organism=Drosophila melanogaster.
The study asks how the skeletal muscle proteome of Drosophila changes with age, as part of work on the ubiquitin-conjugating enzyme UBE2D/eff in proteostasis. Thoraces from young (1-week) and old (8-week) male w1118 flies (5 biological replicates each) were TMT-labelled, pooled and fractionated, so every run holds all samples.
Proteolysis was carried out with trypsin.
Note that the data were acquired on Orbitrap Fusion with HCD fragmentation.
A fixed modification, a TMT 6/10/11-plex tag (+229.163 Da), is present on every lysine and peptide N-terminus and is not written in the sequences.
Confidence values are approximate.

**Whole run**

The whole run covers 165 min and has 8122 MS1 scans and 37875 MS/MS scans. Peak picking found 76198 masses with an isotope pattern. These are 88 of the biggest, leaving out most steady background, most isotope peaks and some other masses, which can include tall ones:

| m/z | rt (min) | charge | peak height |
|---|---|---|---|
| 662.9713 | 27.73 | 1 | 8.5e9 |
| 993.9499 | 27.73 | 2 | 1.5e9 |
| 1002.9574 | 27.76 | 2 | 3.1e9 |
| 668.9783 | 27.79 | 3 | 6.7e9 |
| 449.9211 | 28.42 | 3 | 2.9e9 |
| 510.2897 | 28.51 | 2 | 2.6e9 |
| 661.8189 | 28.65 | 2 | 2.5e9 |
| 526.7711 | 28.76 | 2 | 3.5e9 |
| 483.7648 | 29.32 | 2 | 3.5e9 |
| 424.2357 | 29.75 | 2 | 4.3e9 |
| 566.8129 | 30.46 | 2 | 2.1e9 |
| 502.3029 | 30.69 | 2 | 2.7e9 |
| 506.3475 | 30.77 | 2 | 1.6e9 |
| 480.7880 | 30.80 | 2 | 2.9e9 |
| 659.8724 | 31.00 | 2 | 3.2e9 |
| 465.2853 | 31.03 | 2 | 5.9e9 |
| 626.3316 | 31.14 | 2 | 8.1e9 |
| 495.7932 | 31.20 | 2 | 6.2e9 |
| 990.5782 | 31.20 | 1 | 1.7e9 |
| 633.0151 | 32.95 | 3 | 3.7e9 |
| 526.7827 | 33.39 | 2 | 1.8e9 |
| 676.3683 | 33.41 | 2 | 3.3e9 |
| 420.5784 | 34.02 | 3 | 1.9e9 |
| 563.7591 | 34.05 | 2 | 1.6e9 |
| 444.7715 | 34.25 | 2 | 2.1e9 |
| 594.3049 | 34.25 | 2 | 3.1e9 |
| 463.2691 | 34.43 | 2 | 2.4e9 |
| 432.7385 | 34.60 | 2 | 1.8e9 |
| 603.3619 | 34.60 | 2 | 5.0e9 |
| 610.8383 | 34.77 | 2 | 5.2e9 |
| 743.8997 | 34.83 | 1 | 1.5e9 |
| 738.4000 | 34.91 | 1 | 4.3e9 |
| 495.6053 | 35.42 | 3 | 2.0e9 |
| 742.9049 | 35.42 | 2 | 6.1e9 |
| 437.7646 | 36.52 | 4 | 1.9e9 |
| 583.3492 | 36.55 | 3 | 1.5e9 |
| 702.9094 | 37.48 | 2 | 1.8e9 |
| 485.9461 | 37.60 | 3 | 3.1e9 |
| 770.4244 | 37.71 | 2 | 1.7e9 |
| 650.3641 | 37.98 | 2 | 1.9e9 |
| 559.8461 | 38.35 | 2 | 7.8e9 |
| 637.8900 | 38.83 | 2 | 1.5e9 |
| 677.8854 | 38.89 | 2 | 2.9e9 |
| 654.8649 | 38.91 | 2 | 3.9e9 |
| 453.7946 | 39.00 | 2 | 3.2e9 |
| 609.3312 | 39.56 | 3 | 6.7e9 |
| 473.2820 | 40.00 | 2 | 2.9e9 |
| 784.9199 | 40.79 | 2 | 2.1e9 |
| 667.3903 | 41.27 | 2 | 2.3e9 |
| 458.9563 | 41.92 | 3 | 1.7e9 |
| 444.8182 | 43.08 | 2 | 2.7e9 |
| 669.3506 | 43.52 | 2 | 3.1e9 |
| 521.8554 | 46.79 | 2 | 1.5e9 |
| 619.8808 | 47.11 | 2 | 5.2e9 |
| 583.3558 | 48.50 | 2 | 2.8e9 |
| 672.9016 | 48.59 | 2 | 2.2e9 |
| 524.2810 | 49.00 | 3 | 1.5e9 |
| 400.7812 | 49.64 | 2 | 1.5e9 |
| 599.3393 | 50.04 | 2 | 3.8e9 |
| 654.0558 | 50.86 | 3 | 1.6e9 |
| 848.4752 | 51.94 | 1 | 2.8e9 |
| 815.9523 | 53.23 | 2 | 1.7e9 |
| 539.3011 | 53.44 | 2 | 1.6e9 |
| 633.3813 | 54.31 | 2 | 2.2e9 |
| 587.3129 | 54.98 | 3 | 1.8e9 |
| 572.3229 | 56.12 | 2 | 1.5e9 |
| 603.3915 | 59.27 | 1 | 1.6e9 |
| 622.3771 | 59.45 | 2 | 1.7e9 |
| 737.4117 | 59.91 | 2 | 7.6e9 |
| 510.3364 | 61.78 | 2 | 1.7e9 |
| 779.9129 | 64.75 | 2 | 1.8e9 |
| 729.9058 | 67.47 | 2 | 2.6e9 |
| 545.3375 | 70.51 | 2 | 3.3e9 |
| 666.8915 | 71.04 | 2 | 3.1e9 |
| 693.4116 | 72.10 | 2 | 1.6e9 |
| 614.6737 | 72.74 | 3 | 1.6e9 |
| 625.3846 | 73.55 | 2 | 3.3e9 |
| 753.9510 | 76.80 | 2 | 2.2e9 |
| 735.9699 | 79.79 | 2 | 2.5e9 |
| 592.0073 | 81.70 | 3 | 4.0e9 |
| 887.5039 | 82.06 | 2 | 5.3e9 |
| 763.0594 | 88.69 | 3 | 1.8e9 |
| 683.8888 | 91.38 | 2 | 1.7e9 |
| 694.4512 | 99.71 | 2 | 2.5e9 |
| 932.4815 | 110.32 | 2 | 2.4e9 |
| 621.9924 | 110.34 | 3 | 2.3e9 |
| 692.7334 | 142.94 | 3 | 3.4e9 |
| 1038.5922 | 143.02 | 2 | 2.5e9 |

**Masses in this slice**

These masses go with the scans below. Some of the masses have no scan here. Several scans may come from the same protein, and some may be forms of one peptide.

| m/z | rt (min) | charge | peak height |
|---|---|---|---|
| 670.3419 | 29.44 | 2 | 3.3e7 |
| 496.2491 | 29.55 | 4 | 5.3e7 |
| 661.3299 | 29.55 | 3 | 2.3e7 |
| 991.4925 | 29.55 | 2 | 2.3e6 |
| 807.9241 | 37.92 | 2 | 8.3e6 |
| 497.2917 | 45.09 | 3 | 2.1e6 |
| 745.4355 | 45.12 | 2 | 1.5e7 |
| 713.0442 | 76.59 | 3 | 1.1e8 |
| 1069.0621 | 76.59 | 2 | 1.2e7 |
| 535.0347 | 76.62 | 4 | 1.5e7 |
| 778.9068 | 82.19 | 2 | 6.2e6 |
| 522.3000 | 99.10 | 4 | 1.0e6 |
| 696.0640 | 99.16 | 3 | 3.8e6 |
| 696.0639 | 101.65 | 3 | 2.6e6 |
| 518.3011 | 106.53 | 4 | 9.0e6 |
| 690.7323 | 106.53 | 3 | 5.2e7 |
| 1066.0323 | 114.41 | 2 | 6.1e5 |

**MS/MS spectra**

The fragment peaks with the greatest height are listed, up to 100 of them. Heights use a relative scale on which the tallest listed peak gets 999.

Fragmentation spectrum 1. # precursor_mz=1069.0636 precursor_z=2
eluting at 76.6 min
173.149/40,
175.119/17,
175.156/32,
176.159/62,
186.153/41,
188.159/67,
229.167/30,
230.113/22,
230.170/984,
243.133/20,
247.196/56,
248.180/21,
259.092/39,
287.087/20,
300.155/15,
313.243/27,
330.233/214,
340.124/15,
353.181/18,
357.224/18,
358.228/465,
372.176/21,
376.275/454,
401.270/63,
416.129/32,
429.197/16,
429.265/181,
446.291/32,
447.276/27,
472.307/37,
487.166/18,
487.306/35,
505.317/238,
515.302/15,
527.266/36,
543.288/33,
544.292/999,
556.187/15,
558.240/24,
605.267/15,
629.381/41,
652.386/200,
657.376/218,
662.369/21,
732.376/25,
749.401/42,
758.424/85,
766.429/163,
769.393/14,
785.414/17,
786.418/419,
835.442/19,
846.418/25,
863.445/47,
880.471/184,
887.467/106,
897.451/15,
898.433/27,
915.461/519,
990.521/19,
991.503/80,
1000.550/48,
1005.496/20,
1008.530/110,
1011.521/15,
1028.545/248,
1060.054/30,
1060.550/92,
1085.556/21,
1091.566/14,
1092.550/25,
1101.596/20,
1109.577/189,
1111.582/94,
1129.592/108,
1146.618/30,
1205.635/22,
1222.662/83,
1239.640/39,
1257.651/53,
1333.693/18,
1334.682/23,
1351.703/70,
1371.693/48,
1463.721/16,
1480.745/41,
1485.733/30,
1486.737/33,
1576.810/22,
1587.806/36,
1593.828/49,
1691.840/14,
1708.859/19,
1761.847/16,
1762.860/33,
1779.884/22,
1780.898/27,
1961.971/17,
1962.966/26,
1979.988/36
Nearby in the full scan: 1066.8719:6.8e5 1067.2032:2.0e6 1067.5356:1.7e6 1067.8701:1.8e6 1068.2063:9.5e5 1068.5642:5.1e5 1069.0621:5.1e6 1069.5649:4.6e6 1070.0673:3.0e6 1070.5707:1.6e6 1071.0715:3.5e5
Best hit: QADLEELTQNNFEK
Conf.: 99%
Source protein: FGGY carbohydrate kinase domain-containing protein (Dmel\CG11594, Q9VZJ8)
Annotation: b3 = 544.292; tag ion = 230.170; b6 = 915.461; b1 = 358.228; y1 = 376.275; b5 = 786.418; b7 = 1028.545; y2 = 505.317; b4 = 657.376; a1 = 330.233; y3 = 652.386; y7 = 1109.577; y5 = 880.471; b2 = 429.265; y4 = 766.429; y6 = 1008.530; b8 = 1129.592; a6 = 887.467; b8-H2O = 1111.582; p-NH3(2+) = 1060.550; a5 = 758.424; y8 = 1222.662; y6-NH3 = 991.503; y9 = 1351.703; a2 = 401.270; b9 = 1257.651; y11 = 1593.828; b10 = 1371.693; a7 = 1000.550; y5-NH3 = 863.445; y4-NH3 = 749.401; a4 = 629.381; y10 = 1480.745; internal EE = 259.092; b9-H2O = 1239.640; b3-NH3 = 527.266; y2-H2O = 487.306; y13-NH3 = 1762.860; b11 isotope = 1486.737; b11 = 1485.733; p-H2O(2+) = 1060.054; y13 isotope = 1780.898; b6-NH3 = 898.433; y12-NH3(2+) = 846.418; y7-NH3 = 1092.550; y9-NH3 = 1334.682; y13 = 1779.884; internal TQ = 230.113; y8-NH3 = 1205.635; y11-NH3 = 1576.810; internal LEE = 372.176; a8 = 1101.596; internal LE = 243.133; y12 = 1708.859; y6-H2O = 990.521; y9-H2O = 1333.693; b13 = 1761.847; internal ADLE = 429.197; y10-NH3 = 1463.721; b6-H2O = 897.451; internal ADL = 300.155; b7-NH3 = 1011.521; y12-NH3 = 1691.840; y7-H2O = 1091.566; b5-NH3 = 769.393

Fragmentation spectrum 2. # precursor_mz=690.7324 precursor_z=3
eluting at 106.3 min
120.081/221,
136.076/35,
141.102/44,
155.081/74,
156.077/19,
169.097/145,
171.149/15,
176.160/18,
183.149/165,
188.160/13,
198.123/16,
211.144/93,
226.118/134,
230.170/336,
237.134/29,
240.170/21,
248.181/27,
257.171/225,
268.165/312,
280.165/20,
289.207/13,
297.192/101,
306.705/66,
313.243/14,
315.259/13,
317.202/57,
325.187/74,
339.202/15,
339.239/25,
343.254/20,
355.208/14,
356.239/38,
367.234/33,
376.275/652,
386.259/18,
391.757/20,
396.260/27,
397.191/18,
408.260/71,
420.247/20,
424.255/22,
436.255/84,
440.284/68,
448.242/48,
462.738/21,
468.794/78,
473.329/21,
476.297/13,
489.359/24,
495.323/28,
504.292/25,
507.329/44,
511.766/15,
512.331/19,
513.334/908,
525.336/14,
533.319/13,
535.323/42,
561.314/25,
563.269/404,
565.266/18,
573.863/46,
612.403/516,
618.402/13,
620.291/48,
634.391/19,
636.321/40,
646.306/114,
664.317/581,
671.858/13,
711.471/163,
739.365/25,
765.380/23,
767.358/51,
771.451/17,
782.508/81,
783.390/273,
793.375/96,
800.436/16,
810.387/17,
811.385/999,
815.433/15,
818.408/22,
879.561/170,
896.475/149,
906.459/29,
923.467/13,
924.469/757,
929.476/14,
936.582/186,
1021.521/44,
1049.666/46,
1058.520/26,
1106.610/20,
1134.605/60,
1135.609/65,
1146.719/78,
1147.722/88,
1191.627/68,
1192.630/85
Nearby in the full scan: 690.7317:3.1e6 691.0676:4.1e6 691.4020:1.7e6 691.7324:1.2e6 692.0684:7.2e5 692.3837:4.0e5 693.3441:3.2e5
Best hit: SMDTFLPLGPAVVHK
Conf.: 99%
Source protein: GH23390p (Dmel\CG6028, Q95SI7)
Annotation: b5 = 811.385; y2 = 513.334; b6 = 924.469; y1 = 376.275; b4 = 664.317; y3 = 612.403; b3 = 563.269; tag ion = 230.170; internal PLG = 268.165; a5 = 783.390; y2(2+) = 257.171; immonium F = 120.081; y7 = 936.582; y6 = 879.561; internal LP-CO = 183.149; y4 = 711.471; a6 = 896.475; internal PA = 169.097; internal GPA = 226.118; b4-H2O = 646.306; b5-H2O = 793.375; internal LP = 211.144; y9 isotope = 1147.722; b9 isotope = 1192.630; internal PLGPA = 436.255; y5 = 782.508; y9 = 1146.719; y7(2+) = 468.794; internal GP = 155.081; internal GPAV = 325.187; y6(2+) = 440.284; b9 = 1191.627; y3(2+) = 306.705; b8 isotope = 1135.609; b8 = 1134.605; b1 = 317.202; b2 = 448.242; y8 = 1049.666; y9(2+) = 573.863; internal PA-CO = 141.102; b7 = 1021.521; internal PLGPAV = 535.323; a4 = 636.321; y4(2+) = 356.239; internal PAVV = 367.234; internal VH = 237.134; b6-H2O = 906.459; y2-H2O = 495.323; internal PAVVH = 504.292; a2 = 420.247; y5(2+) = 391.757; a8 = 1106.610; internal LGPA = 339.202; y8(2+) = 525.336; a1 = 289.207

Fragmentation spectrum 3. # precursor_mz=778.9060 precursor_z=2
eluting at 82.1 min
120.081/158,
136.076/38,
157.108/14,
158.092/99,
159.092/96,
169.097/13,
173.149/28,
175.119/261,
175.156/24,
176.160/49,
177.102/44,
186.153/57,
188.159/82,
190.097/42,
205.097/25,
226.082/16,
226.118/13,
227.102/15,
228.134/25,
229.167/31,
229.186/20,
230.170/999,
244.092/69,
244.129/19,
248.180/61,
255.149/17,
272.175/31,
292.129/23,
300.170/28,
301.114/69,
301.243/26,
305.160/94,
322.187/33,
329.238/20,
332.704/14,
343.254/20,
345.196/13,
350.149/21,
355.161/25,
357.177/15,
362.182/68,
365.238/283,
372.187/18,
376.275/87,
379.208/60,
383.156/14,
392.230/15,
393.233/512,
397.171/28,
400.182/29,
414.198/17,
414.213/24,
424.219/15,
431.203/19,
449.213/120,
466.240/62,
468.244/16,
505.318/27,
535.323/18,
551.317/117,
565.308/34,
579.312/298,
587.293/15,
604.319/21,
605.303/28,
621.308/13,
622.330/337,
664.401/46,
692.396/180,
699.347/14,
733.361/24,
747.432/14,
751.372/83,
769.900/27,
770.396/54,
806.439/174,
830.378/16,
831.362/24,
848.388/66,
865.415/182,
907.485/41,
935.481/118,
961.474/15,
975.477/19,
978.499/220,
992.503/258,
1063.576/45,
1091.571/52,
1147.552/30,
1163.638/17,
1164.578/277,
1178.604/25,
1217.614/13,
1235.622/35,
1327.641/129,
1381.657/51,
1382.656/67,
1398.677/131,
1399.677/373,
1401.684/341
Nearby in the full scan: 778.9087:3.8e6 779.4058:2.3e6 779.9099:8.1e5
Best hit: YWLNEGVSGFR
Conf.: 99%
Source protein: alpha-glucosidase (CG8690-RA, E0R939)
Annotation: tag ion = 230.170; b1 = 393.233; y6 = 622.330; b2 = 579.312; a1 = 365.238; y10 = 1164.578; y1 = 175.119; b6 = 992.503; y9 = 978.499; y8 = 865.415; b3 = 692.396; b4 = 806.439; immonium F = 120.081; y4-NH3 = 449.213; b5 = 935.481; a2 = 551.317; y1-NH3 = 158.092; immonium W = 159.092; y2-NH3 = 305.160; y7 = 751.372; internal NE = 244.092; internal NEG = 301.114; y3-NH3 = 362.182; y8-NH3 = 848.388; y4 = 466.240; y3 = 379.208; p-NH3(2+) = 770.396; b7 = 1091.571; a3 = 664.401; a7 = 1063.576; internal GF-CO = 177.102; a5 = 907.485; immonium Y = 136.076; b9 = 1235.622; y5 = 565.308; y2 = 322.187; internal WL-CO = 272.175; y10-NH3 = 1147.552; internal NEGV = 400.182; internal WL = 300.170; y6-NH3 = 605.303; p-H2O(2+) = 769.900; b8 = 1178.604; internal GF = 205.097; internal LN = 228.134; internal WLN = 414.213; y7-H2O = 733.361; internal SGF = 292.129; y6-H2O = 604.319; internal GVS = 244.129; b6-NH3 = 975.477; internal LNEG = 414.198; internal NE-H2O = 226.082; y9-NH3 = 961.474; internal LNE = 357.177; y1-H2O = 157.108; b9-H2O = 1217.614; internal GVS-H2O = 226.118

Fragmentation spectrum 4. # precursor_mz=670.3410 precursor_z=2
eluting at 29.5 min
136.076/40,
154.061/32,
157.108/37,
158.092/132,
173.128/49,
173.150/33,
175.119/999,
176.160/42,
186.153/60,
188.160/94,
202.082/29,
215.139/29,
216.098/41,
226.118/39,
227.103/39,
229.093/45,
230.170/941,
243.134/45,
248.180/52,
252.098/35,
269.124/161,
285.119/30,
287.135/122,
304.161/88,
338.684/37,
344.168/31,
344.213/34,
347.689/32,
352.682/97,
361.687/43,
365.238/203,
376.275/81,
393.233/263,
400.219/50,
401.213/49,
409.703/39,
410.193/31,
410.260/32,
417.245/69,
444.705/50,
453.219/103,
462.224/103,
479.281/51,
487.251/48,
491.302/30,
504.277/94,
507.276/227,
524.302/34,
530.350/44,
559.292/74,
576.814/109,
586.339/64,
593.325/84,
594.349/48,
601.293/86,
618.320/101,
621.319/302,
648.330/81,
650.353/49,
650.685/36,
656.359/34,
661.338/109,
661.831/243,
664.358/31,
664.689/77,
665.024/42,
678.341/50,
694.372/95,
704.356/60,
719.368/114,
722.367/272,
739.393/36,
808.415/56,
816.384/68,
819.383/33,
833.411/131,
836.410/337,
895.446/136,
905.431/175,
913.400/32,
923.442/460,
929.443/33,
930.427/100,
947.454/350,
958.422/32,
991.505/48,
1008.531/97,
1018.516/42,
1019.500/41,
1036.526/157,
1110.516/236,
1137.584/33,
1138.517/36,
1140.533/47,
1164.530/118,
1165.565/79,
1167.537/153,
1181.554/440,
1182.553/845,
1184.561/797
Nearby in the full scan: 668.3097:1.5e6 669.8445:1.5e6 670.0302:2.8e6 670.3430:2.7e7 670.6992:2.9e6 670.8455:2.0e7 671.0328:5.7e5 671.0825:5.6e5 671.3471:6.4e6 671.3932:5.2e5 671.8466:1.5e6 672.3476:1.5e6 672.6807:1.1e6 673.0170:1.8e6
Best hit: YNNTNSLER
Conf.: 99%
Source protein: Eukaryotic translation initiation factor 4 gamma 2 (dNAT1, Q5KTT4)
Annotation: y1 = 175.119; tag ion = 230.170; b6 = 923.442; y8 = 947.454; b5 = 836.410; b3 = 621.319; b4 = 722.367; b1 = 393.233; p-NH3(2+) = 661.831; b2 = 507.276; a1 = 365.238; b6-H2O = 905.431; b7 = 1036.526; a6 = 895.446; y1-NH3 = 158.092; y7 = 833.411; y2-NH3 = 287.135; y6 = 719.368; p-H2O(2+) = 661.338; y5 = 618.320; y8-NH3 = 930.427; a7 = 1008.531; a4 = 694.372; y4 = 504.277; y2 = 304.161; y5-NH3 = 601.293; a3 = 593.325; b8 = 1165.565; y3 = 417.245; y7-NH3 = 816.384; b4-H2O = 704.356; a5 = 808.415; a2 = 479.281; y3-NH3 = 400.219; y4-NH3 = 487.251; internal NN = 229.093; internal LE = 243.134; b7-H2O = 1018.516; b7-NH3 = 1019.500; internal NT = 216.098; immonium Y = 136.076; y1-H2O = 157.108; y8-H2O = 929.443; b5-NH3 = 819.383; internal NS = 202.082; internal LE-CO = 215.139

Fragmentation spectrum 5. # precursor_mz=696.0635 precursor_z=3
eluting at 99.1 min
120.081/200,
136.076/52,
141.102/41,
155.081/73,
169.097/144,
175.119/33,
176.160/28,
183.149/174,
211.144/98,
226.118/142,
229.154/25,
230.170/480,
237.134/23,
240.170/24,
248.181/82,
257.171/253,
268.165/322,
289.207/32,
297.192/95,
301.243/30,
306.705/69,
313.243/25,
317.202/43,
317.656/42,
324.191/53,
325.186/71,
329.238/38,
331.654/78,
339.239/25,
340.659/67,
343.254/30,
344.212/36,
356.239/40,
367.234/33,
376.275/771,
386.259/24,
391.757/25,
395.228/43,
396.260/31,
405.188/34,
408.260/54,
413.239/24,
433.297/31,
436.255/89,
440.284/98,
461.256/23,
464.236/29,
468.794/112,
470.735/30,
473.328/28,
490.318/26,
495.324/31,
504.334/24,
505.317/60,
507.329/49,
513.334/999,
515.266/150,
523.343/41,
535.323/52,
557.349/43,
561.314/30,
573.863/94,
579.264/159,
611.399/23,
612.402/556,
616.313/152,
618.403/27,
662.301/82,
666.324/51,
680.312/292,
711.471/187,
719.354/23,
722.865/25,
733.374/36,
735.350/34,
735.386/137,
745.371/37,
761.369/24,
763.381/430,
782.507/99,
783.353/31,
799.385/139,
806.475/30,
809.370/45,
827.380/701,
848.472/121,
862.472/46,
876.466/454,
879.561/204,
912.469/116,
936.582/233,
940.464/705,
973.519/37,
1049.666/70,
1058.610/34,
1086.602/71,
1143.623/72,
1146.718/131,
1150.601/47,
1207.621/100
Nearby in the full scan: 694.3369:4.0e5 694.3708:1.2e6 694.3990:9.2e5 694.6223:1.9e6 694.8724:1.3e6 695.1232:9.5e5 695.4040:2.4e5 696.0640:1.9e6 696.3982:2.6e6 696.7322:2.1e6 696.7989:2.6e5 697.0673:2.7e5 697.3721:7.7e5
Against scan 2, the neutral mass is about 15.99 Da heavier. Recurring here: scan 2's y5(2+), y6, y6(2+), y7, y7(2+), y8, y9 and y9(2+). Moved by the same mass: that scan's b2 to 464.236, b3 to 579.264, b4 to 680.312, b5 to 827.380, b6 to 940.464.
Best hit: SM(ox)DTFLPLGPAVVHK
Conf.: 99%
Source protein: GH23390p (Dmel\CG6028, Q95SI7)
Annotation: y2 = 513.334; y1 = 376.275; b6 = 940.464; b5 = 827.380; y3 = 612.402; tag ion = 230.170; b6-CH4SO = 876.466; b5-CH4SO = 763.381; internal PLG = 268.165; b4 = 680.312; y2(2+) = 257.171; y7 = 936.582; y6 = 879.561; immonium F = 120.081; y4 = 711.471; internal LP-CO = 183.149; b3 = 579.264; b4-CH4SO = 616.313; b3-CH4SO = 515.266; internal PA = 169.097; internal GPA = 226.118; a5 = 799.385; y9 = 1146.718; a6 = 912.469; y7(2+) = 468.794; b9 = 1207.621; y5 = 782.507; y6(2+) = 440.284; internal LP = 211.144; y9(2+) = 573.863; internal PLGPA = 436.255; b4-H2O = 662.301; internal GP = 155.081; b9-CH4SO = 1143.623; internal GPAV = 325.186; b8-CH4SO = 1086.602; y8 = 1049.666; y3(2+) = 306.705; internal PLGPAV = 535.323; b8 = 1150.601; b5-H2O = 809.370; b1 = 317.202; internal PA-CO = 141.102; y4(2+) = 356.239; b7-CH4SO = 973.519; internal PAVV = 367.234; a1 = 289.207; y2-H2O = 495.324; b2 = 464.236; y5(2+) = 391.757; internal VH = 237.134

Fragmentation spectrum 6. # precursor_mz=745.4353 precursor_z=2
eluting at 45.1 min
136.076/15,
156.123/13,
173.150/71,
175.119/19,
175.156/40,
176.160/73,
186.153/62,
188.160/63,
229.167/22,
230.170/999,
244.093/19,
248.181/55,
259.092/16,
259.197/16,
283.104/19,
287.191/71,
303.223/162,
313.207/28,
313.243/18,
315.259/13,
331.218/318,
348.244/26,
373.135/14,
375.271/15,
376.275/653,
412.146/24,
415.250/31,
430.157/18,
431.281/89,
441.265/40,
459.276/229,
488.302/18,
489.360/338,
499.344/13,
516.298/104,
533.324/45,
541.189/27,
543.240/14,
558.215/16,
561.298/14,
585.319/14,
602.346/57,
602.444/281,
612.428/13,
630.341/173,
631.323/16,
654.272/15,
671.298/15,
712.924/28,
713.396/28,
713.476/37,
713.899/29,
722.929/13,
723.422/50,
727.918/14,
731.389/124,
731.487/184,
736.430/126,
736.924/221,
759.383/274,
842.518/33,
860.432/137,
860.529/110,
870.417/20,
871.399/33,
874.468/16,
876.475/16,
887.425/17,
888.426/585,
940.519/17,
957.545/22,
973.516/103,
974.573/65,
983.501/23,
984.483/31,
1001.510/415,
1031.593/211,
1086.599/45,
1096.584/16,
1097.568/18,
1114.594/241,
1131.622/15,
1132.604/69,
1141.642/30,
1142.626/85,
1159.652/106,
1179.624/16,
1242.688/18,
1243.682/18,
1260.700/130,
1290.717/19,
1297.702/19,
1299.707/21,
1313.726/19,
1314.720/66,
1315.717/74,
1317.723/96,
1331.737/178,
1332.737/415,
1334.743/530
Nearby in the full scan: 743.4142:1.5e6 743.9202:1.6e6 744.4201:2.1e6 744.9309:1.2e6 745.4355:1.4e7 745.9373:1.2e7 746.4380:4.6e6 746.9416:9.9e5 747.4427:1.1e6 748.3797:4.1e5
Best hit: TQGNEELLK
Conf.: 99%
Source protein: Protein gone early (goe, Q9XZ14)
Annotation: tag ion = 230.170; y1 = 376.275; b6 = 888.426; b7 = 1001.510; y2 = 489.360; b1 = 331.218; y3 = 602.444; b5 = 759.383; b8 = 1114.594; b2 = 459.276; p-NH3(2+) = 736.924; y7 = 1031.593; y4 = 731.487; b4 = 630.341; a1 = 303.223; a6 = 860.432; p-H2O(2+) = 736.430; a5 = 731.389; y5 = 860.529; y8 = 1159.652; b3 = 516.298; a7 = 973.516; a2 = 431.281; y8-NH3 = 1142.626; y6 = 974.573; a4 = 602.346; a8 = 1086.599; b2-H2O = 441.265; y4-H2O = 713.476; b6-NH3 = 871.399; y5-H2O = 842.518; b7-NH3 = 984.483; y8-H2O = 1141.642; b7-H2O = 983.501; y6-NH3 = 957.545; b6-H2O = 870.417; internal NE = 244.093; b8-NH3 = 1097.568; internal GNEE = 430.157; a3 = 488.302; internal EE = 259.092; b8-H2O = 1096.584; internal NEE = 373.135

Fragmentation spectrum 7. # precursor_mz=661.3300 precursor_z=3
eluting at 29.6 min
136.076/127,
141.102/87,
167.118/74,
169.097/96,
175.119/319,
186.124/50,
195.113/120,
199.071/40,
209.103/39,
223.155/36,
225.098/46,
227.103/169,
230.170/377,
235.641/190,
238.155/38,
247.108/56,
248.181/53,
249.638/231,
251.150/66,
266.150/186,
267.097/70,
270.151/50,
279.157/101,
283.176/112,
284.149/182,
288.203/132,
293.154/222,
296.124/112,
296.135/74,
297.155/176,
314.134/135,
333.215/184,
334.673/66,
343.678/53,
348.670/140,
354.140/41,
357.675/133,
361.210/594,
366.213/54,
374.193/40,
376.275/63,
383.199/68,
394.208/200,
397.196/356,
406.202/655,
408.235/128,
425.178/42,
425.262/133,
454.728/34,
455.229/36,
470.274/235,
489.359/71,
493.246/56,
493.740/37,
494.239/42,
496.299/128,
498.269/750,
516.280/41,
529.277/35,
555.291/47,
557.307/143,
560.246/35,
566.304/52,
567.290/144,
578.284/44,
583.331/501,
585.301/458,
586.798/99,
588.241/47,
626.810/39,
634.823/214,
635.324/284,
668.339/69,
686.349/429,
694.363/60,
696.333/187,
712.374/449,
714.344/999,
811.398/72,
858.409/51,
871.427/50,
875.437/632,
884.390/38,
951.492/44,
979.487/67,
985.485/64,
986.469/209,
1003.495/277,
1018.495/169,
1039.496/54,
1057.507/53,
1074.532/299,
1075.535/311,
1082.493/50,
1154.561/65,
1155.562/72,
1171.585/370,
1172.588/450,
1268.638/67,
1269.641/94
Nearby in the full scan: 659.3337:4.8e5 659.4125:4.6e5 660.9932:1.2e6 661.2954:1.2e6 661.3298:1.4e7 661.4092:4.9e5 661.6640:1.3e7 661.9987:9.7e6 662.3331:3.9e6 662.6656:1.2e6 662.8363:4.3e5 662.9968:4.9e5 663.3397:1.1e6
Best hit: MHSEPPAQYESAHLR
Conf.: 99%
Source protein: Carnitine O-Acetyl-Transferase, isoform A (CRAT, Q9VI16)
Annotation: b4 = 714.344; b2 = 498.269; b5(2+) = 406.202; y7 = 875.437; b1 = 361.210; y5 = 583.331; b3 = 585.301; y10 isotope = 1172.588; y6 = 712.374; a4 = 686.349; tag ion = 230.170; y10 = 1171.585; b5-H2O(2+) = 397.196; y1 = 175.119; y9 isotope = 1075.535; y9 = 1074.532; y11(2+) isotope = 635.324; y8 = 1003.495; a2 = 470.274; b2(2+) = 249.638; b3(2+) = 293.154; y11(2+) = 634.823; y8-NH3 = 986.469; internal PPAQ = 394.208; b4-H2O = 696.333; internal PPA = 266.150; a1 = 333.215; b3-H2O(2+) = 284.149; internal PAQ = 297.155; internal EP = 227.103; b3-H2O = 567.290; a3 = 557.307; b4-H2O(2+) = 348.670; internal SEP = 314.134; y3 = 425.262; b4(2+) = 357.675; y2 = 288.203; y3-NH3 = 408.235; y4 = 496.299; immonium Y = 136.076; internal PP = 195.113; internal SEP-H2O = 296.124; internal PA = 169.097; y11 isotope = 1269.641; internal PA-CO = 141.102; internal PP-CO = 167.118; internal SAH = 296.135; b5 = 811.398; y10-NH3 isotope = 1155.562; y11 = 1268.638; b7 = 979.487; internal HL = 251.150; y10-NH3 = 1154.561; y8-H2O = 985.485; y6-H2O = 694.363; y8-H2O(2+) = 493.246; y9-NH3 = 1057.507; y5-NH3 = 566.304; y7-NH3 = 858.409; internal HS = 225.098; a7 = 951.492; y8-NH3(2+) isotope = 494.239; internal ESAH = 425.178; internal HSE = 354.140; internal AH = 209.103; y8-NH3(2+) = 493.740; internal HL-CO = 223.155; b6(2+) isotope = 455.229; b6(2+) = 454.728

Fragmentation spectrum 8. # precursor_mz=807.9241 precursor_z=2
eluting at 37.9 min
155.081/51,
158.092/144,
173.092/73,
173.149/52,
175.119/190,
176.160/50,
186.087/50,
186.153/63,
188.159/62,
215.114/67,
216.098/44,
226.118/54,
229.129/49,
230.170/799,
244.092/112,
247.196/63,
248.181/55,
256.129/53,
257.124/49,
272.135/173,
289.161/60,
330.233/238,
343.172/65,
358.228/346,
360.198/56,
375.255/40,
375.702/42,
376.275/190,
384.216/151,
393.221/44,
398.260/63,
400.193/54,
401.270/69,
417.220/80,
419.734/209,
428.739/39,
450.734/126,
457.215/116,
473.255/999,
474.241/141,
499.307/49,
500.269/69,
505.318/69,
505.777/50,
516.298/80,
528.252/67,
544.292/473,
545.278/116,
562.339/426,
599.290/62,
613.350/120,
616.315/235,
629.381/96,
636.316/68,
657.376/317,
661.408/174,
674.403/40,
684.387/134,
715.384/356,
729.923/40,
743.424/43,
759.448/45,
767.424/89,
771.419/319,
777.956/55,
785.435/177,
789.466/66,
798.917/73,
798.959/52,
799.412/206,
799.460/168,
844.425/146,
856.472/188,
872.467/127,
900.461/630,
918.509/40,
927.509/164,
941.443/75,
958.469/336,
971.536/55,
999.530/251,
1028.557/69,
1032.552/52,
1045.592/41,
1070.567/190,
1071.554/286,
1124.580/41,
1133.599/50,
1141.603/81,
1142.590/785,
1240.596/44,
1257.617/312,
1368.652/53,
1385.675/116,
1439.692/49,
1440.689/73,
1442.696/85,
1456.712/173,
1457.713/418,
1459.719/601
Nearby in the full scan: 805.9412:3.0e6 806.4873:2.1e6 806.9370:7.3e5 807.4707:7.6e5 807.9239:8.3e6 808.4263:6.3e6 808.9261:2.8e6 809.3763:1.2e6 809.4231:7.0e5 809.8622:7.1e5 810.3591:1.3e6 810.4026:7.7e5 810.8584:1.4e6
Best hit: QDALNEVAAGGAGGR
Conf.: 99%
Source protein: Protein gone early (goe, Q9XZ14)
Annotation: b2 = 473.255; tag ion = 230.170; y13 = 1142.590; b6 = 900.461; b3 = 544.292; y9 = 715.384; b1 = 358.228; y11 = 958.469; b5 = 771.419; b4 = 657.376; y14 = 1257.617; y12 = 1071.554; b7 = 999.530; a1 = 330.233; y8 = 616.315; p-NH3(2+) = 799.412; y1 = 175.119; b8 = 1070.567; y3-NH3 = 272.135; y10 = 844.425; y1-NH3 = 158.092; y6 = 474.241; a6 = 872.467; y7 = 545.278; y6-NH3 = 457.215; internal NE = 244.092; a4 = 629.381; b9 = 1141.603; a3 = 516.298; y5 = 417.220; y11-NH3 = 941.443; p-H2O(2+) = 798.917; y7-NH3 = 528.252; y2-NH3 = 215.114; y4-NH3 = 343.172; y8-NH3 = 599.290; y3 = 289.161; y4 = 360.198; a7 = 971.536; y5-NH3 = 400.193; internal AGG = 186.087; internal AAGG = 257.124; y14-NH3 = 1240.596; internal NE-CO = 216.098; a5 = 743.424; b9-NH3 = 1124.580

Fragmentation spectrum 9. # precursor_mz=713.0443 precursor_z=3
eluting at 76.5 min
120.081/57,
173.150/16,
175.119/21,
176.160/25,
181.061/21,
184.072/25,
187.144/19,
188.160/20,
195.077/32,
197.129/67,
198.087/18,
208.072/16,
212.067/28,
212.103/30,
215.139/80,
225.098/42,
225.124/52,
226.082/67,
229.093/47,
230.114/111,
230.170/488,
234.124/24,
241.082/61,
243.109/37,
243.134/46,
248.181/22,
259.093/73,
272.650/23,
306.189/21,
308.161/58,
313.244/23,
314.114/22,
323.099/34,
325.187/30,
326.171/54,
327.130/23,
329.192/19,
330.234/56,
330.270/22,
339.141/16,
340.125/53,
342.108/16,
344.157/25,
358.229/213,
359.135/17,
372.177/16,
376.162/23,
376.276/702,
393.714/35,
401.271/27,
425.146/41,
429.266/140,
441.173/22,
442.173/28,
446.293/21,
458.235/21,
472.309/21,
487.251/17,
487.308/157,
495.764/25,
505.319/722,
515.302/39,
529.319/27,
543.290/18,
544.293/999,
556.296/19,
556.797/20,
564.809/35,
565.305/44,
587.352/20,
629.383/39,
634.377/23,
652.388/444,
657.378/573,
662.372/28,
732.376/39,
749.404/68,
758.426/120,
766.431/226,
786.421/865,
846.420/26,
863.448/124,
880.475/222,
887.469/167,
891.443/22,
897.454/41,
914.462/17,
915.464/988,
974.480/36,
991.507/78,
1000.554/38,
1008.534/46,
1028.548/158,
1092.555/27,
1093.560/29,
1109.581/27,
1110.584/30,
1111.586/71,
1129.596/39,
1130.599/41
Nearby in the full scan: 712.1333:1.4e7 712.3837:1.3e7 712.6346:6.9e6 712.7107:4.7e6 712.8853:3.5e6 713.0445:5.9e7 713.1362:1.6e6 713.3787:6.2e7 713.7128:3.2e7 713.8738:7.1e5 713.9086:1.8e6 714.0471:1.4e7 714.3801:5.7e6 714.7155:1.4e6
The same neutral mass as scan 1, in a different charge state and at about the same time. Shared peaks include that scan's b8, y1, y2, y3, y4, y5, y6 and y7.
Best hit: QADLEELTQNNFEK
Conf.: 99%
Source protein: FGGY carbohydrate kinase domain-containing protein (Dmel\CG11594, Q9VZJ8)
Annotation: b3 = 544.293; b6 = 915.464; b5 = 786.421; y2 = 505.319; y1 = 376.276; b4 = 657.378; tag ion = 230.170; y3 = 652.388; y4 = 766.431; y5 = 880.475; b1 = 358.229; a6 = 887.469; b7 = 1028.548; y2-H2O = 487.308; b2 = 429.266; y5-NH3 = 863.448; a5 = 758.426; internal TQ = 230.114; internal LT = 215.139; y6-NH3 = 991.507; internal EE = 259.093; b8-H2O = 1111.586; y4-NH3 = 749.404; internal LT-H2O = 197.129; internal EE-H2O = 241.082; immonium F = 120.081; a1 = 330.234; internal LE-H2O = 225.124; internal NN = 229.093; y6 = 1008.534; internal LE = 243.134; b6-H2O = 897.454; b8 isotope = 1130.599; a4 = 629.383; b8 = 1129.596; a7 = 1000.554; internal QN = 243.109; y7 isotope = 1110.584; internal TQ-H2O = 212.103; y7-NH3 isotope = 1093.560; a2 = 401.271; y7 = 1109.581; y7-NH3 = 1092.555; y12-NH3(2+) = 846.420; y6-H2O(2+) = 495.764; internal TQN = 344.157; y3-H2O = 634.377; internal NNF = 376.162; internal LT-CO = 187.144; internal LEE = 372.177

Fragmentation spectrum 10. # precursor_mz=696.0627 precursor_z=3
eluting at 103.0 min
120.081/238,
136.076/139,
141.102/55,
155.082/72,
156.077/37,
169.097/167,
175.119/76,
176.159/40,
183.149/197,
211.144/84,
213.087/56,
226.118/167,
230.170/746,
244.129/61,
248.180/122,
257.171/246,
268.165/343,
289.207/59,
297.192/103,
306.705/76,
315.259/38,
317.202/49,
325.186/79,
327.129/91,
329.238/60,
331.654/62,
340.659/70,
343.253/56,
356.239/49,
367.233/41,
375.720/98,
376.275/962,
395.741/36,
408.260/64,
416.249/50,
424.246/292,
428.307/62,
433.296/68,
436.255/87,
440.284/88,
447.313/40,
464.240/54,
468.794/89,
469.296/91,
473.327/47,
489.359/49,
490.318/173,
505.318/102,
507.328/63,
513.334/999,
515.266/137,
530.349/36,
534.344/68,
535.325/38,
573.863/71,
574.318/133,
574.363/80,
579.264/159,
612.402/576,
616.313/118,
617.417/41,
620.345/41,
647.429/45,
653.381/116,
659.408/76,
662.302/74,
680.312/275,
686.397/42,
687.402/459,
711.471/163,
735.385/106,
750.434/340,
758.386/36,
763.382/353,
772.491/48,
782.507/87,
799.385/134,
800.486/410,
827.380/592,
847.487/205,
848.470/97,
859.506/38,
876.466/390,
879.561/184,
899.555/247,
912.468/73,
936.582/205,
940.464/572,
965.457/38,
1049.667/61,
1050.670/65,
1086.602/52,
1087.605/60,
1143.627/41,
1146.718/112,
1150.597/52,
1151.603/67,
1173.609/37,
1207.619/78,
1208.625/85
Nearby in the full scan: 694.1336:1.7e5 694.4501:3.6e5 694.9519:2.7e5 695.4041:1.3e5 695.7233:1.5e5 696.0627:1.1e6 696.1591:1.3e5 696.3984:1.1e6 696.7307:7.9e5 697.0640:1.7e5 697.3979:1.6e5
Same precursor as scan 5, but 4 min later. Recurring here: that scan's y5, y6, y6(2+), y7, y7(2+), y8, y9 and y9(2+).
Best hit: SM(ox)DTFLPLGPAVVHK
Conf.: 99%
Source protein: GH23390p (Dmel\CG6028, Q95SI7)
Annotation: y2 = 513.334; y1 = 376.275; tag ion = 230.170; b5 = 827.380; y3 = 612.402; b6 = 940.464; b6-CH4SO = 876.466; b5-CH4SO = 763.382; internal PLG = 268.165; b4 = 680.312; y2(2+) = 257.171; immonium F = 120.081; y7 = 936.582; internal LP-CO = 183.149; y6 = 879.561; internal PA = 169.097; internal GPA = 226.118; y4 = 711.471; b3 = 579.264; b3-CH4SO = 515.266; a5 = 799.385; b4-CH4SO = 616.313; y9 = 1146.718; y7(2+) isotope = 469.296; y7(2+) = 468.794; y6(2+) = 440.284; internal PLGPA = 436.255; y5 = 782.507; b9 isotope = 1208.625; internal LP = 211.144; y9(2+) isotope = 574.363; internal GPAV = 325.186; b9 = 1207.619; y3(2+) = 306.705; b4-H2O = 662.302; a6 = 912.468; internal GP = 155.082; y9(2+) = 573.863; b8 isotope = 1151.603; y8 isotope = 1050.670; y8 = 1049.667; b8-CH4SO isotope = 1087.605; a1 = 289.207; internal PA-CO = 141.102; b2 = 464.240; b8-CH4SO = 1086.602; b8 = 1150.597; b1 = 317.202; y4(2+) = 356.239; b9-CH4SO = 1143.627; internal PAVV = 367.233; internal PLGPAV = 535.325

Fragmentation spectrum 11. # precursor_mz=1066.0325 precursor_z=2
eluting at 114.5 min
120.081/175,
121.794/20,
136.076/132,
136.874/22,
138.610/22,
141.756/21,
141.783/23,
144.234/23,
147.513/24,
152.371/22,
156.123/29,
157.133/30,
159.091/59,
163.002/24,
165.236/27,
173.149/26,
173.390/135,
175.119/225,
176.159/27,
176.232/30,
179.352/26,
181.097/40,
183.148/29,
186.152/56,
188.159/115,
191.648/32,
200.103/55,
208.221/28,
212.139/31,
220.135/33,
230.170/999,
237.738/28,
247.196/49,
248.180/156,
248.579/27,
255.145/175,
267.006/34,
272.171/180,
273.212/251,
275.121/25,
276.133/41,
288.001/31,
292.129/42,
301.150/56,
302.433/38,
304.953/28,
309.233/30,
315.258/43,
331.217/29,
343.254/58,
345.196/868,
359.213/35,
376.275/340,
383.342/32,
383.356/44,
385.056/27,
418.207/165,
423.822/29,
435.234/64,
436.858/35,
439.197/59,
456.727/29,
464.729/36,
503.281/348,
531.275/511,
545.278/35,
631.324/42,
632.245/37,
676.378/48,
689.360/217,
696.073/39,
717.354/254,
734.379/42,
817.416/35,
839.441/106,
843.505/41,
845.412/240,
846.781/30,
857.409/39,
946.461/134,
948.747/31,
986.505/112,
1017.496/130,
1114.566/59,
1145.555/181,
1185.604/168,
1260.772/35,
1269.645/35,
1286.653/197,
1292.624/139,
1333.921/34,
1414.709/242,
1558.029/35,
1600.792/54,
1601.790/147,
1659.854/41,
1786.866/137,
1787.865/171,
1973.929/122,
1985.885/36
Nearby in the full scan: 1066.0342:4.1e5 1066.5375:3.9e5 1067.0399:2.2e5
Best hit: DWWQTAQFYQIYPR
Conf.: 99%
Source protein: alpha-glucosidase (CG8690-RA, E0R939)
Annotation: tag ion = 230.170; b1 = 345.196; b2 = 531.275; a2 = 503.281; b3 = 717.354; y11 = 1414.709; b4 = 845.412; y1 = 175.119; a3 = 689.360; y10 = 1286.653; b7 = 1145.555; y2 = 272.171; immonium F = 120.081; y2-NH3 = 255.145; y13 isotope = 1787.865; y9 = 1185.604; y3-NH3 = 418.207; b8 = 1292.624; y13 = 1786.866; b5 = 946.461; immonium Y = 136.076; b6 = 1017.496; y7 = 986.505; y6 = 839.441; y3 = 435.234; immonium W = 159.091; y8 = 1114.566; internal QFY = 439.197; internal QTA = 301.150; internal AQ = 200.103; y12 = 1600.792; y5 = 676.378; internal YQ = 292.129; internal QF = 276.133; a4 = 817.416

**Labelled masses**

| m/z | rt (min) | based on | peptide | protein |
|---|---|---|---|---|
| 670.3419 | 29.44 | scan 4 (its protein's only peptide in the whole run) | YNNTNSLER | dNAT1 (rests on one peptide) |
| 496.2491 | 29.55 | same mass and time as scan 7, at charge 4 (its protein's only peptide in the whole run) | MHSEPPAQYESAHLR | CRAT (rests on one peptide) |
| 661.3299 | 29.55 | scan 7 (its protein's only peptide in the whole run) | MHSEPPAQYESAHLR | CRAT (rests on one peptide) |
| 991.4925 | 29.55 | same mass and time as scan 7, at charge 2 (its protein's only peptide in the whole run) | MHSEPPAQYESAHLR | CRAT (rests on one peptide) |
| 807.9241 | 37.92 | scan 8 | QDALNEVAAGGAGGR | goe |
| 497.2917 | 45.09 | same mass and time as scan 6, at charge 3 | TQGNEELLK | goe |
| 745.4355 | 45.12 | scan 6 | TQGNEELLK | goe |
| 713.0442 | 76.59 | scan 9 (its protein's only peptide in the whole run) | QADLEELTQNNFEK | FGGY carbohydrate kinase domain-containing protein (Q9VZJ8) (rests on one peptide) |
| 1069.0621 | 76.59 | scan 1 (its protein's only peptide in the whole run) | QADLEELTQNNFEK | FGGY carbohydrate kinase domain-containing protein (Q9VZJ8) (rests on one peptide) |
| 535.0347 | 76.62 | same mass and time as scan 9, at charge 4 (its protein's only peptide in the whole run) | QADLEELTQNNFEK | FGGY carbohydrate kinase domain-containing protein (Q9VZJ8) (rests on one peptide) |
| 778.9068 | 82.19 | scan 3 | YWLNEGVSGFR | alpha-glucosidase (E0R939) |
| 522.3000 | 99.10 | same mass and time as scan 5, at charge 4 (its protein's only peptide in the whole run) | SM(ox)DTFLPLGPAVVHK | GH23390p (Q95SI7) (rests on one peptide) |
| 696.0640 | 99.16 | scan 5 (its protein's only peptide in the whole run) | SM(ox)DTFLPLGPAVVHK | GH23390p (Q95SI7) (rests on one peptide) |
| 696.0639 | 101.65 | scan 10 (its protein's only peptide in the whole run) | SM(ox)DTFLPLGPAVVHK | GH23390p (Q95SI7) (rests on one peptide) |
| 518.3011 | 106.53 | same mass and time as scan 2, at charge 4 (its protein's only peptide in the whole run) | SMDTFLPLGPAVVHK | GH23390p (Q95SI7) (rests on one peptide) |
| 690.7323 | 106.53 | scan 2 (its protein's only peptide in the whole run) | SMDTFLPLGPAVVHK | GH23390p (Q95SI7) (rests on one peptide) |
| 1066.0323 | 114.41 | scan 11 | DWWQTAQFYQIYPR | alpha-glucosidase (E0R939) |

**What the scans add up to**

- Scans 3 and 11: 2 peptides of alpha-glucosidase (CG8690-RA, E0R939). These scans cover residues 41-54 and 229-239 of its 597 residues.
- Scans 6 and 8: 2 peptides of Protein gone early (goe, Q9XZ14). These scans cover residues 74-88 and 541-549 of its 879 residues.